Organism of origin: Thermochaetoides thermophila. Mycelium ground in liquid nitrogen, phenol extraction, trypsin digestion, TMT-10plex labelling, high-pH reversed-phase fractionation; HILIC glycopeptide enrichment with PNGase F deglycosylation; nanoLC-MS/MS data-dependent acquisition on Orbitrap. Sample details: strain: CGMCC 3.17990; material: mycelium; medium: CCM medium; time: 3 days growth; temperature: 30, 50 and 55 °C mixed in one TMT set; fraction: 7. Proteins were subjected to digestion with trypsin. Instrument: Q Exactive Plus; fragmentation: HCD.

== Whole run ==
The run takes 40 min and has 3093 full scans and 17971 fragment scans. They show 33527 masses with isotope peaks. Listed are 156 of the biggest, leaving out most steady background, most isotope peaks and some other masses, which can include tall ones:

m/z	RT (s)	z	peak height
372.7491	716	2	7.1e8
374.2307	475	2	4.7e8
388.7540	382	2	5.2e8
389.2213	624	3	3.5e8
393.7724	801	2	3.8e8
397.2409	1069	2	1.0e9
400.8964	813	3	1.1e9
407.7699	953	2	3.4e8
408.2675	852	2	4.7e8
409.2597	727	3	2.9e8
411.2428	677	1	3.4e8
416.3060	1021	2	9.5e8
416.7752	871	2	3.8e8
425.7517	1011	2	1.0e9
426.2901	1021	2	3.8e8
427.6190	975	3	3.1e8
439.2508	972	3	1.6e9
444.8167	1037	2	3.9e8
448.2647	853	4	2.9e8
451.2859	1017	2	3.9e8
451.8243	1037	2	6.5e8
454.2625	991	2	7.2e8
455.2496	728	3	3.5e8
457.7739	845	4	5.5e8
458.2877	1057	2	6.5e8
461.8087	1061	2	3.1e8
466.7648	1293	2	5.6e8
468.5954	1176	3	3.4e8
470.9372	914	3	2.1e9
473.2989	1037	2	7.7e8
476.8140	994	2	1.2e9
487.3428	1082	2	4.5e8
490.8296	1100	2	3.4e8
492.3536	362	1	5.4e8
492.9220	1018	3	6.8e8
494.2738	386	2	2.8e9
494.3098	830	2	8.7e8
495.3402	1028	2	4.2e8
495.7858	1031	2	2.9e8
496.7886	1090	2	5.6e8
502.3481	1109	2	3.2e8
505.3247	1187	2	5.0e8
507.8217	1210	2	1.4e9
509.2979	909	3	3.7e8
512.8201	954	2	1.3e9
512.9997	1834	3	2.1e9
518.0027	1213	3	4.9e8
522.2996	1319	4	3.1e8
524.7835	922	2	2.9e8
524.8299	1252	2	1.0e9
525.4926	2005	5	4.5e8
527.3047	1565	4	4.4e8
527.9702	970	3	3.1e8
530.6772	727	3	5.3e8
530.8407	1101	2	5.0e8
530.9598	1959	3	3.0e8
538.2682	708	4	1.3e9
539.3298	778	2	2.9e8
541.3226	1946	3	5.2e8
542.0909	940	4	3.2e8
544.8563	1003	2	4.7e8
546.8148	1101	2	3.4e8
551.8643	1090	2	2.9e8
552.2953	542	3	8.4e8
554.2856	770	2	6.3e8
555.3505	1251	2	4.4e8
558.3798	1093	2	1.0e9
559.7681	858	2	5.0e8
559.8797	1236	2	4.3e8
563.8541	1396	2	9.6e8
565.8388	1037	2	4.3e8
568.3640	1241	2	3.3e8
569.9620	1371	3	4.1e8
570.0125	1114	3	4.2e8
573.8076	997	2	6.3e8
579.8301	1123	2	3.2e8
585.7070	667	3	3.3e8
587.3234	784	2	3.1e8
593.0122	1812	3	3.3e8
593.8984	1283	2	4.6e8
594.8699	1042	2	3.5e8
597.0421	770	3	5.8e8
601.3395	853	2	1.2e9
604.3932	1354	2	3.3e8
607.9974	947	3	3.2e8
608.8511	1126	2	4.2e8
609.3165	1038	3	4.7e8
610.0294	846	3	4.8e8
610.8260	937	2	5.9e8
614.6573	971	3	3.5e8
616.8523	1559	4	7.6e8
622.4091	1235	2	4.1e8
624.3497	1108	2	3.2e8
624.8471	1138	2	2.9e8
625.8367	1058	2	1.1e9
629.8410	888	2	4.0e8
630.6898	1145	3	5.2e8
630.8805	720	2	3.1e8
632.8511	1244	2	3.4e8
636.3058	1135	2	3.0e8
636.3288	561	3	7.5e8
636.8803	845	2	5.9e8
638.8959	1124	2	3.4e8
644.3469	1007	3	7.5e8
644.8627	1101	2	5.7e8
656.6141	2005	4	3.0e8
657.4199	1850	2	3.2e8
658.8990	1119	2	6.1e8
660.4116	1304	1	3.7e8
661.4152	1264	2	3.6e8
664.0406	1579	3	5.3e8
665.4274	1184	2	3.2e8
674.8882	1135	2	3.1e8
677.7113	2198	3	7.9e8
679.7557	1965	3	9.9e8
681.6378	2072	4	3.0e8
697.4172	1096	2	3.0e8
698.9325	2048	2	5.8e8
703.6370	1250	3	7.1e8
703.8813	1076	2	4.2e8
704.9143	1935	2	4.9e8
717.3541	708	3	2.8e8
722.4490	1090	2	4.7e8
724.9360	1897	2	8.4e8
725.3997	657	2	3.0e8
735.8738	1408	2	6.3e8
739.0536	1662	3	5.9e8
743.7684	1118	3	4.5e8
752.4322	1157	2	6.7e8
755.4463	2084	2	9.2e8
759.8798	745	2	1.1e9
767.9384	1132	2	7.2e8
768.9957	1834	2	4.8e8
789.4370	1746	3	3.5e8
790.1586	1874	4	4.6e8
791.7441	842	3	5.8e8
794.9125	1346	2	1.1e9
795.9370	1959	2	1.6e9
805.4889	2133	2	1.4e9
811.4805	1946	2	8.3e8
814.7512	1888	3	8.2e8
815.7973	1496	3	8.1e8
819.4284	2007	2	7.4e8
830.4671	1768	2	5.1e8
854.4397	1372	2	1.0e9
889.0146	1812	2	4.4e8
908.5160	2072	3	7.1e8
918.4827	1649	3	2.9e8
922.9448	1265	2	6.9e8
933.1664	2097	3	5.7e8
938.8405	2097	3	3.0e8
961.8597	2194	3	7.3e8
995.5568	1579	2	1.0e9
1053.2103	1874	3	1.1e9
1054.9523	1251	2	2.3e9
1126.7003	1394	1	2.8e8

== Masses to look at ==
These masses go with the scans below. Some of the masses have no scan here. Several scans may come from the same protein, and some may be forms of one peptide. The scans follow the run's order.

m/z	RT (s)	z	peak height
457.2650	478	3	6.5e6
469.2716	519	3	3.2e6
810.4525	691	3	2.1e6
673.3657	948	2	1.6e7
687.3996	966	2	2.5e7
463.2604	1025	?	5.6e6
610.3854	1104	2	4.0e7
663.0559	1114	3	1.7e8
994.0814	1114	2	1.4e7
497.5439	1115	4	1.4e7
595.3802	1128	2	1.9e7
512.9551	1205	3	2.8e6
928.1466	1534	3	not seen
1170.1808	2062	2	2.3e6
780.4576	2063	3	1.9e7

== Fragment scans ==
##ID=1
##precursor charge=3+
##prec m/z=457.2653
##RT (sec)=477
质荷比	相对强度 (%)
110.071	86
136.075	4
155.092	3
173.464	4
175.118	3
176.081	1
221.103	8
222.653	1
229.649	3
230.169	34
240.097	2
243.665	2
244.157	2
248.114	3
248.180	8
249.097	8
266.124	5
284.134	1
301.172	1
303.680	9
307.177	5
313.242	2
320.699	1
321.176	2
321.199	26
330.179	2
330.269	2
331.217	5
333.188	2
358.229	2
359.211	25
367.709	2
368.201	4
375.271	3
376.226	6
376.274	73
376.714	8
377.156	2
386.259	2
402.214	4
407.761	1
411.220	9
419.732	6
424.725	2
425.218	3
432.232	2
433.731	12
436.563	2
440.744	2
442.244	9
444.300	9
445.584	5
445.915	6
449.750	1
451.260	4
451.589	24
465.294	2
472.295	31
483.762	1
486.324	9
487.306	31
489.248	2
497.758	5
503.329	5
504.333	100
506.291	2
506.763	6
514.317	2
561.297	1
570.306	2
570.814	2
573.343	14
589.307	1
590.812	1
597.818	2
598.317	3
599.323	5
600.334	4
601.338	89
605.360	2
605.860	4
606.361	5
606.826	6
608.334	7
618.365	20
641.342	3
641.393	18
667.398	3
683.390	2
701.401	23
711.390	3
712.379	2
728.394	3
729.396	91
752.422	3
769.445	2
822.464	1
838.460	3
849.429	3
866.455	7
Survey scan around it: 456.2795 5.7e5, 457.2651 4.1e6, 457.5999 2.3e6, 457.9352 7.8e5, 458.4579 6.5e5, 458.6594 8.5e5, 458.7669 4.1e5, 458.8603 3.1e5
Annotation:
ion	m/z
imm(H)	110.071
whole tag	230.169
y2-NH3++	244.157
int. QH	266.124
y3++	321.199
a1+	331.217
b1+	359.211
y1+	376.274
y4-NH3++	376.714
b5-H2O++	424.725
b5-NH3++	425.218
b5++	433.731
y5-H2O++	440.744
a2+	444.300
y5++	449.750
precursor-H2O+++	451.260
precursor-NH3+++	451.589
b2+	472.295
y2-H2O+	486.324
y2-NH3+	487.306
b6-NH3++	489.248
b6++	497.758
y2+	504.333
y6++	506.291
a3+	573.343
b3+	601.338
y3+	641.393
a4+	701.401
b4-H2O+	711.390
b4+	729.396
y4-NH3+	752.422
y4+	769.445
a5+	838.460
b5-NH3+	849.429
b5+	866.455
Possible identities:
  [TMT6plex]-EIEQHQK[TMT6plex] 0.99

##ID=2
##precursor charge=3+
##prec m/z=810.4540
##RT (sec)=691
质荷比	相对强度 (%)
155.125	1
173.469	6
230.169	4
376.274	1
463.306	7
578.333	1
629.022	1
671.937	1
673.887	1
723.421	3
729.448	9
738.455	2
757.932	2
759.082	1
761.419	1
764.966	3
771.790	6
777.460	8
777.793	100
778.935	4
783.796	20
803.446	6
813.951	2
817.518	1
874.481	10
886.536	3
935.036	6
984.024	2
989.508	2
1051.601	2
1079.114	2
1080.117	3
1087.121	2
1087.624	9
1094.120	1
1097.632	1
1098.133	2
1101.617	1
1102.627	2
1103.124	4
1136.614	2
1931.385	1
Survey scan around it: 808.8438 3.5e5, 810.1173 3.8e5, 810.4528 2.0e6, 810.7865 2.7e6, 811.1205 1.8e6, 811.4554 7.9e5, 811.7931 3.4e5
Annotation: no ion series assigned
Possible identities: no peptide assigned

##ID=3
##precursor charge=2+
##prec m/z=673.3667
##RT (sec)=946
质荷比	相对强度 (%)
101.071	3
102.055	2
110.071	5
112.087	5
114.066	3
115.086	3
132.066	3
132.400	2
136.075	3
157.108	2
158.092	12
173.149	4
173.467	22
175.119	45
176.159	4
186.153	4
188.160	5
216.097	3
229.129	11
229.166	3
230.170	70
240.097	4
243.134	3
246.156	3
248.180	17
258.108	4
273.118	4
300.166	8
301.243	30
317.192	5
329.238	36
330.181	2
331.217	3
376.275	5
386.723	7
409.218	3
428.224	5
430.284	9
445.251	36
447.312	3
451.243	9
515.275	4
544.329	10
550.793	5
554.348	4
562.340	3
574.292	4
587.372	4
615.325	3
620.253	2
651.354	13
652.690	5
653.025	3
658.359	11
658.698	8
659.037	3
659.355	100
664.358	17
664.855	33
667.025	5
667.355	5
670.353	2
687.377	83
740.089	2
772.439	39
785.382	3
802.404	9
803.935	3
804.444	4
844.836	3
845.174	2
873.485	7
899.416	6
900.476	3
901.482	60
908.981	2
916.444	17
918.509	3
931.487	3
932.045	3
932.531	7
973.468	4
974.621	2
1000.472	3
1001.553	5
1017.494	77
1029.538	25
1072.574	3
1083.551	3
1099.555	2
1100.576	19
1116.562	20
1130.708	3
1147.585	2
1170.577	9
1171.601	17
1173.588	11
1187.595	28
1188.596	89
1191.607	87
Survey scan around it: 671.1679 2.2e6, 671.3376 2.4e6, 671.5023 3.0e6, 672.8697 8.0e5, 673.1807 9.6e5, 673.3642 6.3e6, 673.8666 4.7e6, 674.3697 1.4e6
Annotation:
ion	m/z
imm(Q)	101.071
imm(E)	102.055
imm(R-NH3)	112.087
y1-H2O+	157.108
y1-NH3+	158.092
y1+	175.119
int. TN	216.097
y2-NH3+	229.129
whole tag	230.170
int. EQ-H2O	240.097
int. LE	243.134
y2+	246.156
int. EQ	258.108
y3-NH3+	300.166
a1+	301.243
y3+	317.192
b1+	329.238
y4-NH3+	428.224
b2+	430.284
y4+	445.251
b3+	544.329
y5+	574.292
b4+	659.355
precursor-H2O++	664.358
precursor-NH3++	664.855
y6-NH3+	670.353
y6+	687.377
b5+	772.439
y7-NH3+	785.382
y7+	802.404
a6+	873.485
y8-NH3+	899.416
b6+	901.482
y8+	916.444
y9-NH3+	1000.472
y9+	1017.494
b7+	1029.538
a8+	1072.574
b8-NH3+	1083.551
b8+	1100.576
Possible identities:
  [TMT6plex]-VTNDLEQAAR 0.99

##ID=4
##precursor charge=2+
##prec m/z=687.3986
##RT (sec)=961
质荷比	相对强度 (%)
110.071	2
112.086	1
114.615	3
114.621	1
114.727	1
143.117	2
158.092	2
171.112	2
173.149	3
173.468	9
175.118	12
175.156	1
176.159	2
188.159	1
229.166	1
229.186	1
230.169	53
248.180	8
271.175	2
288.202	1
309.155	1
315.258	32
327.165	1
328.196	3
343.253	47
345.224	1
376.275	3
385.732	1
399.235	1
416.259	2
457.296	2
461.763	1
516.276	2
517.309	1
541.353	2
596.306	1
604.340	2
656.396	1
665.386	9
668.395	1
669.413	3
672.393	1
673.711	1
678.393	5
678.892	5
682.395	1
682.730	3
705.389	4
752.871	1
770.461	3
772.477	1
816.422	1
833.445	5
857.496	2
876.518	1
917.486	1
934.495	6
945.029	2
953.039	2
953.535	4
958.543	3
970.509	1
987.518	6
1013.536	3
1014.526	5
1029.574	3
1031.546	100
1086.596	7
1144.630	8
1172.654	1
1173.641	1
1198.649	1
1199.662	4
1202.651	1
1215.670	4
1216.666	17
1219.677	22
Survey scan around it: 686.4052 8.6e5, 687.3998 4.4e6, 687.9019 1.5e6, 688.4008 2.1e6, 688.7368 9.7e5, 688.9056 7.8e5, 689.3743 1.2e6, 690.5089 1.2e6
Annotation:
ion	m/z
imm(R-NH3)	112.086
int. GL-CO	143.117
y1-NH3+	158.092
int. GL	171.112
y1+	175.118
whole tag	230.169
y2-NH3+	271.175
y2+	288.202
int. PTQ-H2O	309.155
a1+	315.258
int. PTQ	327.165
y3-NH3+	328.196
b1+	343.253
y3+	345.224
y4-NH3+	399.235
y4+	416.259
y10++	516.276
y5+	517.309
b3+	541.353
y6+	604.340
b4+	669.413
precursor-H2O++	678.393
precursor-NH3++	678.892
y7+	705.389
b5+	770.461
y8-NH3+	816.422
y8+	833.445
b6+	857.496
y9+	934.495
b7+	958.543
y10-H2O+	1013.536
y10-NH3+	1014.526
b8+	1029.574
y10+	1031.546
b9+	1086.596
Possible identities:
  [TMT6plex]-LPTQTSTAGLR 0.99

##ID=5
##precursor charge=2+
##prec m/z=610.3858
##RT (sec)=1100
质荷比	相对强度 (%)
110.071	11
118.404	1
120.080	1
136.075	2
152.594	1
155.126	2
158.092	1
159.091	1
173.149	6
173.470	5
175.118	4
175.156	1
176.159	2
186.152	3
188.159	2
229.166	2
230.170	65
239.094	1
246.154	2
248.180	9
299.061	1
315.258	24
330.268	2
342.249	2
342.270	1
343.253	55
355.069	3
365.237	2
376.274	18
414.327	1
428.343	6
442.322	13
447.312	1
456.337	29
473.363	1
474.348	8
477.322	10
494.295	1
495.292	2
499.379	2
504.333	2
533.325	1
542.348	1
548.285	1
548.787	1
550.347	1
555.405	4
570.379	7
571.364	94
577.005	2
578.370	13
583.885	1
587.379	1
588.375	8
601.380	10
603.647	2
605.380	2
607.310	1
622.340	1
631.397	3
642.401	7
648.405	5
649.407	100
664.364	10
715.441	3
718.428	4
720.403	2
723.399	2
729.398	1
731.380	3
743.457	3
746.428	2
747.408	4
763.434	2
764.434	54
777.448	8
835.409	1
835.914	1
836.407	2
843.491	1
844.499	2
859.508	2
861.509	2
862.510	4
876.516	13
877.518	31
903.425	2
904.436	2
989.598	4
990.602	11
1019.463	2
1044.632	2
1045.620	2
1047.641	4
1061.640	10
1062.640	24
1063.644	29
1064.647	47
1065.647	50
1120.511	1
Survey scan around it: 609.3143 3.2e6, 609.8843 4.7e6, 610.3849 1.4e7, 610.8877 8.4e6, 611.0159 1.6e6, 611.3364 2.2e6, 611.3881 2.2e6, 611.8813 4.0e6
Annotation:
ion	m/z
whole tag	230.170
a1+	315.258
b1+	343.253
y1+	376.274
a2+	428.343
b2+	456.337
y2+	477.322
b3+	571.364
y3+	578.370
precursor-H2O++	601.380
y4-H2O+	631.397
b4+	642.401
y4+	649.407
y5-H2O+	746.428
y5-NH3+	747.408
y5+	764.434
b6+	844.499
y6-H2O+	859.508
y6+	877.518
Possible identities:
  [TMT6plex]-LIN[Deamidated]ATTK[TMT6plex] 0.99

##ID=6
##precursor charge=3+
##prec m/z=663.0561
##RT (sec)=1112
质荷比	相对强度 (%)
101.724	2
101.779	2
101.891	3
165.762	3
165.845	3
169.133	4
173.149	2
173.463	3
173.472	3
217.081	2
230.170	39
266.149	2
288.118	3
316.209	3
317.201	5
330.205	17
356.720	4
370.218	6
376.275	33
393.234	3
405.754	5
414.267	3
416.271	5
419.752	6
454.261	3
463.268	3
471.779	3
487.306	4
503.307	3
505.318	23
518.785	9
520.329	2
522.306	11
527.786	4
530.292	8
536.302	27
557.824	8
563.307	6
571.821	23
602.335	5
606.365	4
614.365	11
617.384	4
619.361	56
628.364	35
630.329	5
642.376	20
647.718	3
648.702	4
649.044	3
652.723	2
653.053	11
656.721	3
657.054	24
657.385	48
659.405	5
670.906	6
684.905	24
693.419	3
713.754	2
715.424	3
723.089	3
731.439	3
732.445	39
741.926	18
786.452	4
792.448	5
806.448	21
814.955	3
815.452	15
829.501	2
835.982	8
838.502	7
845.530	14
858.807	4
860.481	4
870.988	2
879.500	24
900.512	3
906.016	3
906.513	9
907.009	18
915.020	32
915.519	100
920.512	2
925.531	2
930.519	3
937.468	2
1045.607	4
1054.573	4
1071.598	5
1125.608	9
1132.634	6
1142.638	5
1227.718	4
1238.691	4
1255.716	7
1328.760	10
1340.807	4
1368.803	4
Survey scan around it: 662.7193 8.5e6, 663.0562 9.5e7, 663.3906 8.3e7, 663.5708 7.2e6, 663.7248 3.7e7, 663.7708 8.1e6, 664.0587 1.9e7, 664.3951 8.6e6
Annotation:
ion	m/z
int. SE	217.081
whole tag	230.170
int. SEA	288.118
b1+	317.201
b4++	330.205
b5-NH3++	370.218
y1+	376.275
b2+	416.271
b6-NH3++	419.752
b7-NH3++	463.268
b7++	471.779
y2-H2O+	487.306
b3+	503.307
y2+	505.318
b8-NH3++	527.786
b8++	536.302
b9-NH3++	563.307
b9++	571.821
y3-NH3+	602.335
y3+	619.361
b10++	628.364
b4-NH3+	642.376
precursor-H2O+++	657.054
precursor-NH3+++	657.385
b4+	659.405
b11++	684.905
y4-NH3+	715.424
y4+	732.445
b12++	741.926
y12++	786.452
b13++	806.448
y13++	835.982
b6-NH3+	838.502
y5+	845.530
b7-NH3+	925.531
y7+	1045.607
b8-NH3+	1054.573
b8+	1071.598
b9-NH3+	1125.608
y8+	1132.634
b9+	1142.638
a10+	1227.718
b10-NH3+	1238.691
b10+	1255.716
y10+	1328.760
a11+	1340.807
b11+	1368.803
Possible identities:
  [TMT6plex]-SVSRPVSEALLNEK[TMT6plex] 0.99

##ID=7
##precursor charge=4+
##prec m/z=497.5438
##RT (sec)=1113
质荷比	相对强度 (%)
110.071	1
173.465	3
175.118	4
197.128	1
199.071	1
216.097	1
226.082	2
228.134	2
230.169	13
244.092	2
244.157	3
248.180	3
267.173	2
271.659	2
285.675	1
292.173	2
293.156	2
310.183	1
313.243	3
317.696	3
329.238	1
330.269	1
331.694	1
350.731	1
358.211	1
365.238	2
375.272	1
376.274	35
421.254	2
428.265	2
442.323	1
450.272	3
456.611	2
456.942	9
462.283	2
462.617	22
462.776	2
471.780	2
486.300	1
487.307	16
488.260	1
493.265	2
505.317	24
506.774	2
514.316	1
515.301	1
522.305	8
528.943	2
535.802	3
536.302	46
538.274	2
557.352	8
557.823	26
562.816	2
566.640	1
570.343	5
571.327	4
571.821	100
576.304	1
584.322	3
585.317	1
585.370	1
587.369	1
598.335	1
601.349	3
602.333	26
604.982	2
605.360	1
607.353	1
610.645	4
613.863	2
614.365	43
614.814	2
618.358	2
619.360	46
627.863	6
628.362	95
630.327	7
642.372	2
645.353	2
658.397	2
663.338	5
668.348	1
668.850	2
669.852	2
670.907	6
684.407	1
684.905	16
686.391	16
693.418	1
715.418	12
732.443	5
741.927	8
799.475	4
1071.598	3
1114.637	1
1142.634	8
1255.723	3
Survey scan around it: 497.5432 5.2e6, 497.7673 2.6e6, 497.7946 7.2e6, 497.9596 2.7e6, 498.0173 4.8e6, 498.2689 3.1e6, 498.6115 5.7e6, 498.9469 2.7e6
Same neutral mass as scan 6, in a different charge state and at about the same time. The peaks in common include scan 6's b10+, b10++, b11++, b12++, y1+, y2+, y3+ and y4+.
Annotation:
ion	m/z
int. PV	197.128
int. NE-CO	216.097
int. NE-H2O	226.082
int. LN	228.134
whole tag	230.169
int. NE	244.092
y2-H2O++	244.157
y3++	310.183
y4-NH3++	358.211
y1+	376.274
b6++	428.265
y6-NH3++	450.272
b7-H2O++	462.776
b7++	471.780
y2-H2O+	487.307
y2+	505.317
b8++	536.302
y8-H2O++	557.823
b9-H2O++	562.816
b9++	571.821
y3-H2O+	601.349
y3-NH3+	602.333
y9-H2O++	607.353
y3+	619.360
b10++	628.362
b4-NH3+	642.372
b11++	684.905
y4-NH3+	715.418
y4+	732.443
b12++	741.927
b8+	1071.598
y8-H2O+	1114.637
b9+	1142.634
b10+	1255.723
Possible identities:
  [TMT6plex]-SVSRPVSEALLNEK[TMT6plex] 0.99

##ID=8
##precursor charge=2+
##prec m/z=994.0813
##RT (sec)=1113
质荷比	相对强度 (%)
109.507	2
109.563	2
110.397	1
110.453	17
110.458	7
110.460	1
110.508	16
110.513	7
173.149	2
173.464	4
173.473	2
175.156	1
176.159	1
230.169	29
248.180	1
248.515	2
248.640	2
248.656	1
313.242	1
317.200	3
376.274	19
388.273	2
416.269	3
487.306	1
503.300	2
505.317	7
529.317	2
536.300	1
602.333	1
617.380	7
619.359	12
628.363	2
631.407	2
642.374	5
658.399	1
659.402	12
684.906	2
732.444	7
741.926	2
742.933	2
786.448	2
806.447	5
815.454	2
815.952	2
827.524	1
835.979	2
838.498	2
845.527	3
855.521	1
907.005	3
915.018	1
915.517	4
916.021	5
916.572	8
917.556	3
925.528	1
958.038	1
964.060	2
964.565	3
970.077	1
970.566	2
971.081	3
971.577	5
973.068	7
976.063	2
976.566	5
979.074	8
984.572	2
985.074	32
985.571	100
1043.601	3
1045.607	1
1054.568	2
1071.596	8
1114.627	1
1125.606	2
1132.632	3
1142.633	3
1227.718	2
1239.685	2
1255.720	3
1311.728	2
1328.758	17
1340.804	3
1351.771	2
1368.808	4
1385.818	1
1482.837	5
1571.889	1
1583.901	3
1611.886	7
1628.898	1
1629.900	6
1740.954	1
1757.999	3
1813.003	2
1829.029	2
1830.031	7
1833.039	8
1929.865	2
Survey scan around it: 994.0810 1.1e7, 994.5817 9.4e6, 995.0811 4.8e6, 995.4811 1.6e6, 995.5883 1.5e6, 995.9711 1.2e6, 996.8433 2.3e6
Same neutral mass as scan 6, at another charge and at about the same time. Shared peaks include scan 6's y3+, y4+, y5+, y7+, y8+, y10+, y12++ and y13++.
Annotation:
ion	m/z
whole tag	230.169
b1+	317.200
y1+	376.274
a2+	388.273
b2+	416.269
y2-H2O+	487.306
b3+	503.300
y2+	505.317
b8++	536.300
y3-NH3+	602.333
y3+	619.359
b10++	628.363
a4+	631.407
b4-NH3+	642.374
b4+	659.402
b11++	684.906
y4+	732.444
b12++	741.926
y11++	742.933
y12++	786.448
b13++	806.447
y5-H2O+	827.524
y13++	835.979
b6-NH3+	838.498
y5+	845.527
b6+	855.521
y6+	916.572
b7-NH3+	925.528
precursor-H2O++	985.074
precursor-NH3++	985.571
a8+	1043.601
y7+	1045.607
b8-NH3+	1054.568
b8+	1071.596
y8-H2O+	1114.627
b9-NH3+	1125.606
y8+	1132.632
b9+	1142.633
a10+	1227.718
b10+	1255.720
y10-NH3+	1311.728
y10+	1328.758
a11+	1340.804
b11-NH3+	1351.771
b11+	1368.808
b12+	1482.837
y12+	1571.889
b13+	1611.886
Possible identities:
  [TMT6plex]-SVSRPVSEALLNEK[TMT6plex] 0.99

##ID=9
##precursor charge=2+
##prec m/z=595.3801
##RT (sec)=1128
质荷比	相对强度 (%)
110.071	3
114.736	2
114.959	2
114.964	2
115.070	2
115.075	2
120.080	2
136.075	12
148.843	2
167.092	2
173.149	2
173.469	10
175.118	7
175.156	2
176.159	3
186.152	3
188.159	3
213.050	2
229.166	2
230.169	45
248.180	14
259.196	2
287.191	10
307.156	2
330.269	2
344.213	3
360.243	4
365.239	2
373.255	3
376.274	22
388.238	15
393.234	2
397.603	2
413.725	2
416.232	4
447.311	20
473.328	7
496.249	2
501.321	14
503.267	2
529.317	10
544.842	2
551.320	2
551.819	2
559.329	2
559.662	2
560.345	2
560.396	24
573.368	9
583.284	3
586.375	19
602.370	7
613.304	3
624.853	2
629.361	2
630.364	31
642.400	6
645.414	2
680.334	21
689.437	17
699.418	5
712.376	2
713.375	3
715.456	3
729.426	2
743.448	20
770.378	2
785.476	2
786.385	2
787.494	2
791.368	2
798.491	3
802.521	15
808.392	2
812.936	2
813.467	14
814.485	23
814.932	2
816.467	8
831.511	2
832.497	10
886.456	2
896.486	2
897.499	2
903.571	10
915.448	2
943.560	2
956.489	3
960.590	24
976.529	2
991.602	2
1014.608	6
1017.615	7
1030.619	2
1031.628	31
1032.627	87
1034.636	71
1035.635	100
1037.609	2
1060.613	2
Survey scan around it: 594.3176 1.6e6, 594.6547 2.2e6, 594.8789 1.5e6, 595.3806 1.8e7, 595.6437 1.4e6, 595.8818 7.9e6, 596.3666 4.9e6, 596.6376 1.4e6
Annotation:
ion	m/z
whole tag	230.169
a1+	259.196
b1+	287.191
a2+	360.243
y1+	376.274
b2+	388.238
y2+	447.311
a3+	473.328
b3+	501.321
y3+	560.396
precursor-H2O++	586.375
a4+	602.370
b4+	630.364
y4+	689.437
a5+	715.456
b5+	743.448
y5+	802.521
b6+	814.485
y6+	903.571
Possible identities:
  [TMT6plex]-GTLELAK[TMT6plex] 0.99

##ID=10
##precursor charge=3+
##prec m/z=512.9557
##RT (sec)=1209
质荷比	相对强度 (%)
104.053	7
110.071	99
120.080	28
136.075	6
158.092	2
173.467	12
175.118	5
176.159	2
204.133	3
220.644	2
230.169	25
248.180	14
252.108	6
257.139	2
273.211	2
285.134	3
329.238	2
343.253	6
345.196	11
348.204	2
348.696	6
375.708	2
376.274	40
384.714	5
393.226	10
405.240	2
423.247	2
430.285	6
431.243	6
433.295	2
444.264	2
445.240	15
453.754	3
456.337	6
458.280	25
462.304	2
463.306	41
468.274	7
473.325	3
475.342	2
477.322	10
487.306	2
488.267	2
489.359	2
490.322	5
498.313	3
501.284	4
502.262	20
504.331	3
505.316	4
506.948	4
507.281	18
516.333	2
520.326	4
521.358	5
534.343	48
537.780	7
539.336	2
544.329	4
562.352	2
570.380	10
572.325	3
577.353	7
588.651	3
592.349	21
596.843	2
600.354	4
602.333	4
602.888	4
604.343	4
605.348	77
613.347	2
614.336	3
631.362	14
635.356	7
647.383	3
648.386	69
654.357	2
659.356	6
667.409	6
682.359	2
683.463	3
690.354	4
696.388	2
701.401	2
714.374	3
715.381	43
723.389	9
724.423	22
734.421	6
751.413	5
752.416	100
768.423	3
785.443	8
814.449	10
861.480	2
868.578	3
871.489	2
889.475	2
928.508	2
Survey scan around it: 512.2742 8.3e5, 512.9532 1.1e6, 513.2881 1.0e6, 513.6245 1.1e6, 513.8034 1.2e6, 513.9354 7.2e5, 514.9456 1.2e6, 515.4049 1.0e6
Annotation:
ion	m/z
imm(H)	110.071
imm(F)	120.080
whole tag	230.169
int. HN	252.108
int. FH-CO	257.139
int. FH	285.134
b1+	345.196
y1+	376.274
y5-NH3++	384.714
y5++	393.226
a2+	430.285
b5++	445.240
b2+	458.280
y2+	463.306
b6++	502.262
precursor-H2O+++	506.948
precursor-NH3+++	507.281
y3-H2O+	516.333
y3+	534.343
b7++	537.780
a3+	577.353
b3+	605.348
y4-NH3+	631.362
y4+	648.386
a4+	724.423
b4+	752.416
y5-NH3+	768.423
y5+	785.443
a5+	861.480
b5+	889.475
Possible identities:
  [TMT6plex]-DIFFHNASK[TMT6plex] 0.99

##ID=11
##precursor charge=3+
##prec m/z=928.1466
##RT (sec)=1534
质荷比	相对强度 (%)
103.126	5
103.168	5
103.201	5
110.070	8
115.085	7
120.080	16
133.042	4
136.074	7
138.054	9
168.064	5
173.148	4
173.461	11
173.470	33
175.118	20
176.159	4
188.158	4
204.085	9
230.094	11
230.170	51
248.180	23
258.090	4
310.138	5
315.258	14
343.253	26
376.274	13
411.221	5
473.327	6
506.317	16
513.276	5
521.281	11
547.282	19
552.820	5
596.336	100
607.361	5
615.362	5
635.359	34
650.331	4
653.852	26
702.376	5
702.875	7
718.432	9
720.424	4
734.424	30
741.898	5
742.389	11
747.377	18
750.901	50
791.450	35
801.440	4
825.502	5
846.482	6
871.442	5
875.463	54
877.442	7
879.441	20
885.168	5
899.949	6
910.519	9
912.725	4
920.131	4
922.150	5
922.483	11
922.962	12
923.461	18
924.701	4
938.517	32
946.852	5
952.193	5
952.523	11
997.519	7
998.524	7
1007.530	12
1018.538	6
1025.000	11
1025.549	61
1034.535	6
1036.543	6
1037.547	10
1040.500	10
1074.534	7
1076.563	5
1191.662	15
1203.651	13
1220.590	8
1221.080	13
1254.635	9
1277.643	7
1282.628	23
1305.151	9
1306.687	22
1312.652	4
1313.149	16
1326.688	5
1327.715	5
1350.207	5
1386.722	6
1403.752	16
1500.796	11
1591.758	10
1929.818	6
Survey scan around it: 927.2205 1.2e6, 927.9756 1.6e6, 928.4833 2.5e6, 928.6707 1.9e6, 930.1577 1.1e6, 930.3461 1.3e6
Annotation:
ion	m/z
imm(F)	120.080
imm(C(cam))	133.042
imm(Y)	136.074
y1+	175.118
int. PC[Carbamidomethyl]-CO	230.094
whole tag	230.170
int. PC[Carbamidomethyl]	258.090
int. PPN[Deamidated]	310.138
a1+	315.258
b1+	343.253
b2+	506.317
y4+	521.281
y7++	552.820
y8++	596.336
a3+	607.361
b3+	635.359
y5+	650.331
y9++	653.852
y10++	702.376
y10++ isotope	702.875
b4+	734.424
y11-H2O++	741.898
y11-NH3++	742.389
y6+	747.377
y11++	750.901
b5+	791.450
y13++	879.441
a6+	910.519
precursor-H2O+++	922.150
precursor-H2O+++ isotope	922.483
y14++	922.962
y14++ isotope	923.461
b6+	938.517
b7-H2O+	1007.530
b14++	1018.538
y16++	1025.000
b7+	1025.549
y17++	1074.534
y8+	1191.662
y19++	1220.590
a9+	1254.635
b9+	1282.628
y9+	1306.687
y10-NH3+	1386.722
y10+	1403.752
y11+	1500.796
b12+	1591.758
Possible identities:
  [TMT6plex]-LYEVGFSPC[Carbamidomethyl]PPN[Deamidated]SK[TMT6plex]PEFQAR 0.99

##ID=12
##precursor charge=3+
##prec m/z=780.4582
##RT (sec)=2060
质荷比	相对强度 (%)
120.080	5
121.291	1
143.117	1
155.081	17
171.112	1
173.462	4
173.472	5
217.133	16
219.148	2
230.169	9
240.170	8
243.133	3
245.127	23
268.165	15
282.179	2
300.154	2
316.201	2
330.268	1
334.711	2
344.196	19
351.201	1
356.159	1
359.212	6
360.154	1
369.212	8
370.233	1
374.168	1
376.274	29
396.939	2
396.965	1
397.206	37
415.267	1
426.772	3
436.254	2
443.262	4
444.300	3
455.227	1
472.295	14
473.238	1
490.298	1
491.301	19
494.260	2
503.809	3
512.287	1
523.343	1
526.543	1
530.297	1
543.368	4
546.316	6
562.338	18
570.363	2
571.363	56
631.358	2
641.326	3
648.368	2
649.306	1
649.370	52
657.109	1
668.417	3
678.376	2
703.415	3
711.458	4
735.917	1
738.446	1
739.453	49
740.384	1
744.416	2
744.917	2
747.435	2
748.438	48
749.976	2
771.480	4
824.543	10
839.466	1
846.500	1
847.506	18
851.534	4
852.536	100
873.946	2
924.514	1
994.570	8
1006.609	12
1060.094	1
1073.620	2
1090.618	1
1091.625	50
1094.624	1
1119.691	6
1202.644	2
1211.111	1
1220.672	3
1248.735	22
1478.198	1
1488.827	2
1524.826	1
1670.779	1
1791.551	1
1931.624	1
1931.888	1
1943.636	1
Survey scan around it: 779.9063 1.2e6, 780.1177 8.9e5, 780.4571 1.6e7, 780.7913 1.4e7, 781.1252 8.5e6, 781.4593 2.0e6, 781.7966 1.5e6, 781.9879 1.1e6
Annotation:
ion	m/z
imm(F)	120.080
int. GL-CO	143.117
int. PG	155.081
int. GL	171.112
int. PF-CO	217.133
whole tag	230.169
int. LE	243.133
int. PF	245.127
int. VPA	268.165
int. PAL	282.179
int. GLE	300.154
int. PFV	344.196
int. EPF-H2O	356.159
b1+	359.212
int. EPF	374.168
y1+	376.274
int. PGLE	397.206
int. PALPG	436.254
int. PFVV	443.262
a2+	444.300
b2+	472.295
int. EPFV	473.238
y2+	491.301
int. PGLEP	494.260
int. PFVVS	530.297
a3+	543.368
y8++	546.316
y3+	562.338
b3+	571.363
y4-H2O+	631.358
int. PGLEPF	641.326
y4+	649.370
b4+	668.417
a5+	711.458
b5+	739.453
y12++	744.416
y12++ isotope	744.917
y5+	748.438
a6+	824.543
y6+	847.506
b6+	852.536
y7+	994.570
b8+	1006.609
y8-H2O+	1073.620
y8+	1091.625
b9+	1119.691
y9+	1220.672
b10+	1248.735
Possible identities:
  [TMT6plex]-EIVPALPGLEPFVVSADK[TMT6plex] 0.99

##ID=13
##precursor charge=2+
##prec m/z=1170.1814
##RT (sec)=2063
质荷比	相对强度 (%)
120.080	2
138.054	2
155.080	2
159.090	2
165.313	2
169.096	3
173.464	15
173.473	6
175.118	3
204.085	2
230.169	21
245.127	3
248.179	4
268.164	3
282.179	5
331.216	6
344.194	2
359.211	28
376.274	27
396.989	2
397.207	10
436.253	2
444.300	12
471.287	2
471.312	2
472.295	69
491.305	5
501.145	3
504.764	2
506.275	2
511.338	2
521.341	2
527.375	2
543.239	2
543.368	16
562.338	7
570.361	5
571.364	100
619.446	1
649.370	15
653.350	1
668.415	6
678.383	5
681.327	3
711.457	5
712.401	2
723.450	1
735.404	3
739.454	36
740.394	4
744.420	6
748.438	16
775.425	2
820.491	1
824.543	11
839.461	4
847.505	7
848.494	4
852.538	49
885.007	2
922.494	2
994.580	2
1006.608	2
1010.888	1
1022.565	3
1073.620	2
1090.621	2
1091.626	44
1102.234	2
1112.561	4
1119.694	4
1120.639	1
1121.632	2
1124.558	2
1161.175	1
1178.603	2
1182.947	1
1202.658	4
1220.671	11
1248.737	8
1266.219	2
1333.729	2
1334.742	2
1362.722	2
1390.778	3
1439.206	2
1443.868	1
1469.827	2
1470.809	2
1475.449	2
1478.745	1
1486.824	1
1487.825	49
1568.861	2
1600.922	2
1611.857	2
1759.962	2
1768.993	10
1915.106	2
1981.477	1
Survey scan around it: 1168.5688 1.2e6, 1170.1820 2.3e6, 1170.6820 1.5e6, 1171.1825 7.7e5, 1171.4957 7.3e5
The same neutral mass as scan 12, in a different charge state and at about the same time. Recurring here: scan 12's y3+, y4+, y5+, y6+, y7+, y8+, y9+ and y12++.
Annotation:
ion	m/z
imm(F)	120.080
int. PG	155.080
int. PA	169.096
whole tag	230.169
int. PF	245.127
int. VPA	268.164
int. PAL	282.179
a1+	331.216
int. PFV	344.194
b1+	359.211
y1+	376.274
int. PGLE	397.207
int. PALPG	436.253
a2+	444.300
b2+	472.295
y2+	491.305
a3+	543.368
y3+	562.338
b3+	571.364
y4+	649.370
b4+	668.415
a5+	711.457
y12-H2O++	735.404
b5+	739.454
y12++	744.420
y5+	748.438
a6+	824.543
y6+	847.505
b6+	852.538
y15++	885.007
y7+	994.580
b8+	1006.608
y8-H2O+	1073.620
y8+	1091.626
b9+	1119.694
precursor-H2O++	1161.175
y9-H2O+	1202.658
y9+	1220.671
b10+	1248.737
y11+	1390.778
y12-H2O+	1469.827
y12-NH3+	1470.809
y12+	1487.825
y13+	1600.922
y15+	1768.993
Possible identities:
  [TMT6plex]-EIVPALPGLEPFVVSADK[TMT6plex] 0.99

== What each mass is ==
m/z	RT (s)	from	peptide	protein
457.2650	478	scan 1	[TMT6plex]-EIEQHQK[TMT6plex]	Guanine nucleotide-exchange factor SEC12 (G0S5B7)
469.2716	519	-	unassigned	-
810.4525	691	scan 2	unassigned	-
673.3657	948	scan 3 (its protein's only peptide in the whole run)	[TMT6plex]-VTNDLEQAAR	Uncharacterized protein (G0SHJ8) (rests on one peptide)
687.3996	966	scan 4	[TMT6plex]-LPTQTSTAGLR	Glycylpeptide N-tetradecanoyltransferase (G0S2Q3)
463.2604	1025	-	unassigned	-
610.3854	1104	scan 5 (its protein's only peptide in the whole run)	[TMT6plex]-LIN[Deamidated]ATTK[TMT6plex]	Cofilin (G0RYB2) (rests on one peptide)
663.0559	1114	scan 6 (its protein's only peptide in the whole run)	[TMT6plex]-SVSRPVSEALLNEK[TMT6plex]	MICOS complex subunit MIC10 (G0S4I4) (rests on one peptide)
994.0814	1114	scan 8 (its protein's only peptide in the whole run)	[TMT6plex]-SVSRPVSEALLNEK[TMT6plex]	MICOS complex subunit MIC10 (G0S4I4) (rests on one peptide)
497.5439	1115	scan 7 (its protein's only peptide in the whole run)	[TMT6plex]-SVSRPVSEALLNEK[TMT6plex]	MICOS complex subunit MIC10 (G0S4I4) (rests on one peptide)
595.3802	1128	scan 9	[TMT6plex]-GTLELAK[TMT6plex]	Guanine nucleotide-exchange factor SEC12 (G0S5B7)
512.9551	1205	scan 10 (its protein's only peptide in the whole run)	[TMT6plex]-DIFFHNASK[TMT6plex]	Carboxylic ester hydrolase (G0S3E7) (rests on one peptide)
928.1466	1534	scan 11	[TMT6plex]-LYEVGFSPC[Carbamidomethyl]PPN[Deamidated]SK[TMT6plex]PEFQAR	Glycylpeptide N-tetradecanoyltransferase (G0S2Q3)
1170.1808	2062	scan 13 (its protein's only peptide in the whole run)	[TMT6plex]-EIVPALPGLEPFVVSADK[TMT6plex]	Long-chain-alcohol oxidase (G0S2U9) (rests on one peptide)
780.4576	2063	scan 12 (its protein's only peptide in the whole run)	[TMT6plex]-EIVPALPGLEPFVVSADK[TMT6plex]	Long-chain-alcohol oxidase (G0S2U9) (rests on one peptide)

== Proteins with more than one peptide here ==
- Scans 1 and 9: 2 peptides of Guanine nucleotide-exchange factor SEC12 (CTHT_0024240, G0S5B7, Chaetomium thermophilum). These scans cover residues 205-211 and 514-520 of its 629 residues.
- Scans 4 and 11: 2 peptides of Glycylpeptide N-tetradecanoyltransferase (CTHT_0018070, G0S2Q3, Chaetomium thermophilum). These scans cover residues 358-377 and 381-391 of its 578 residues.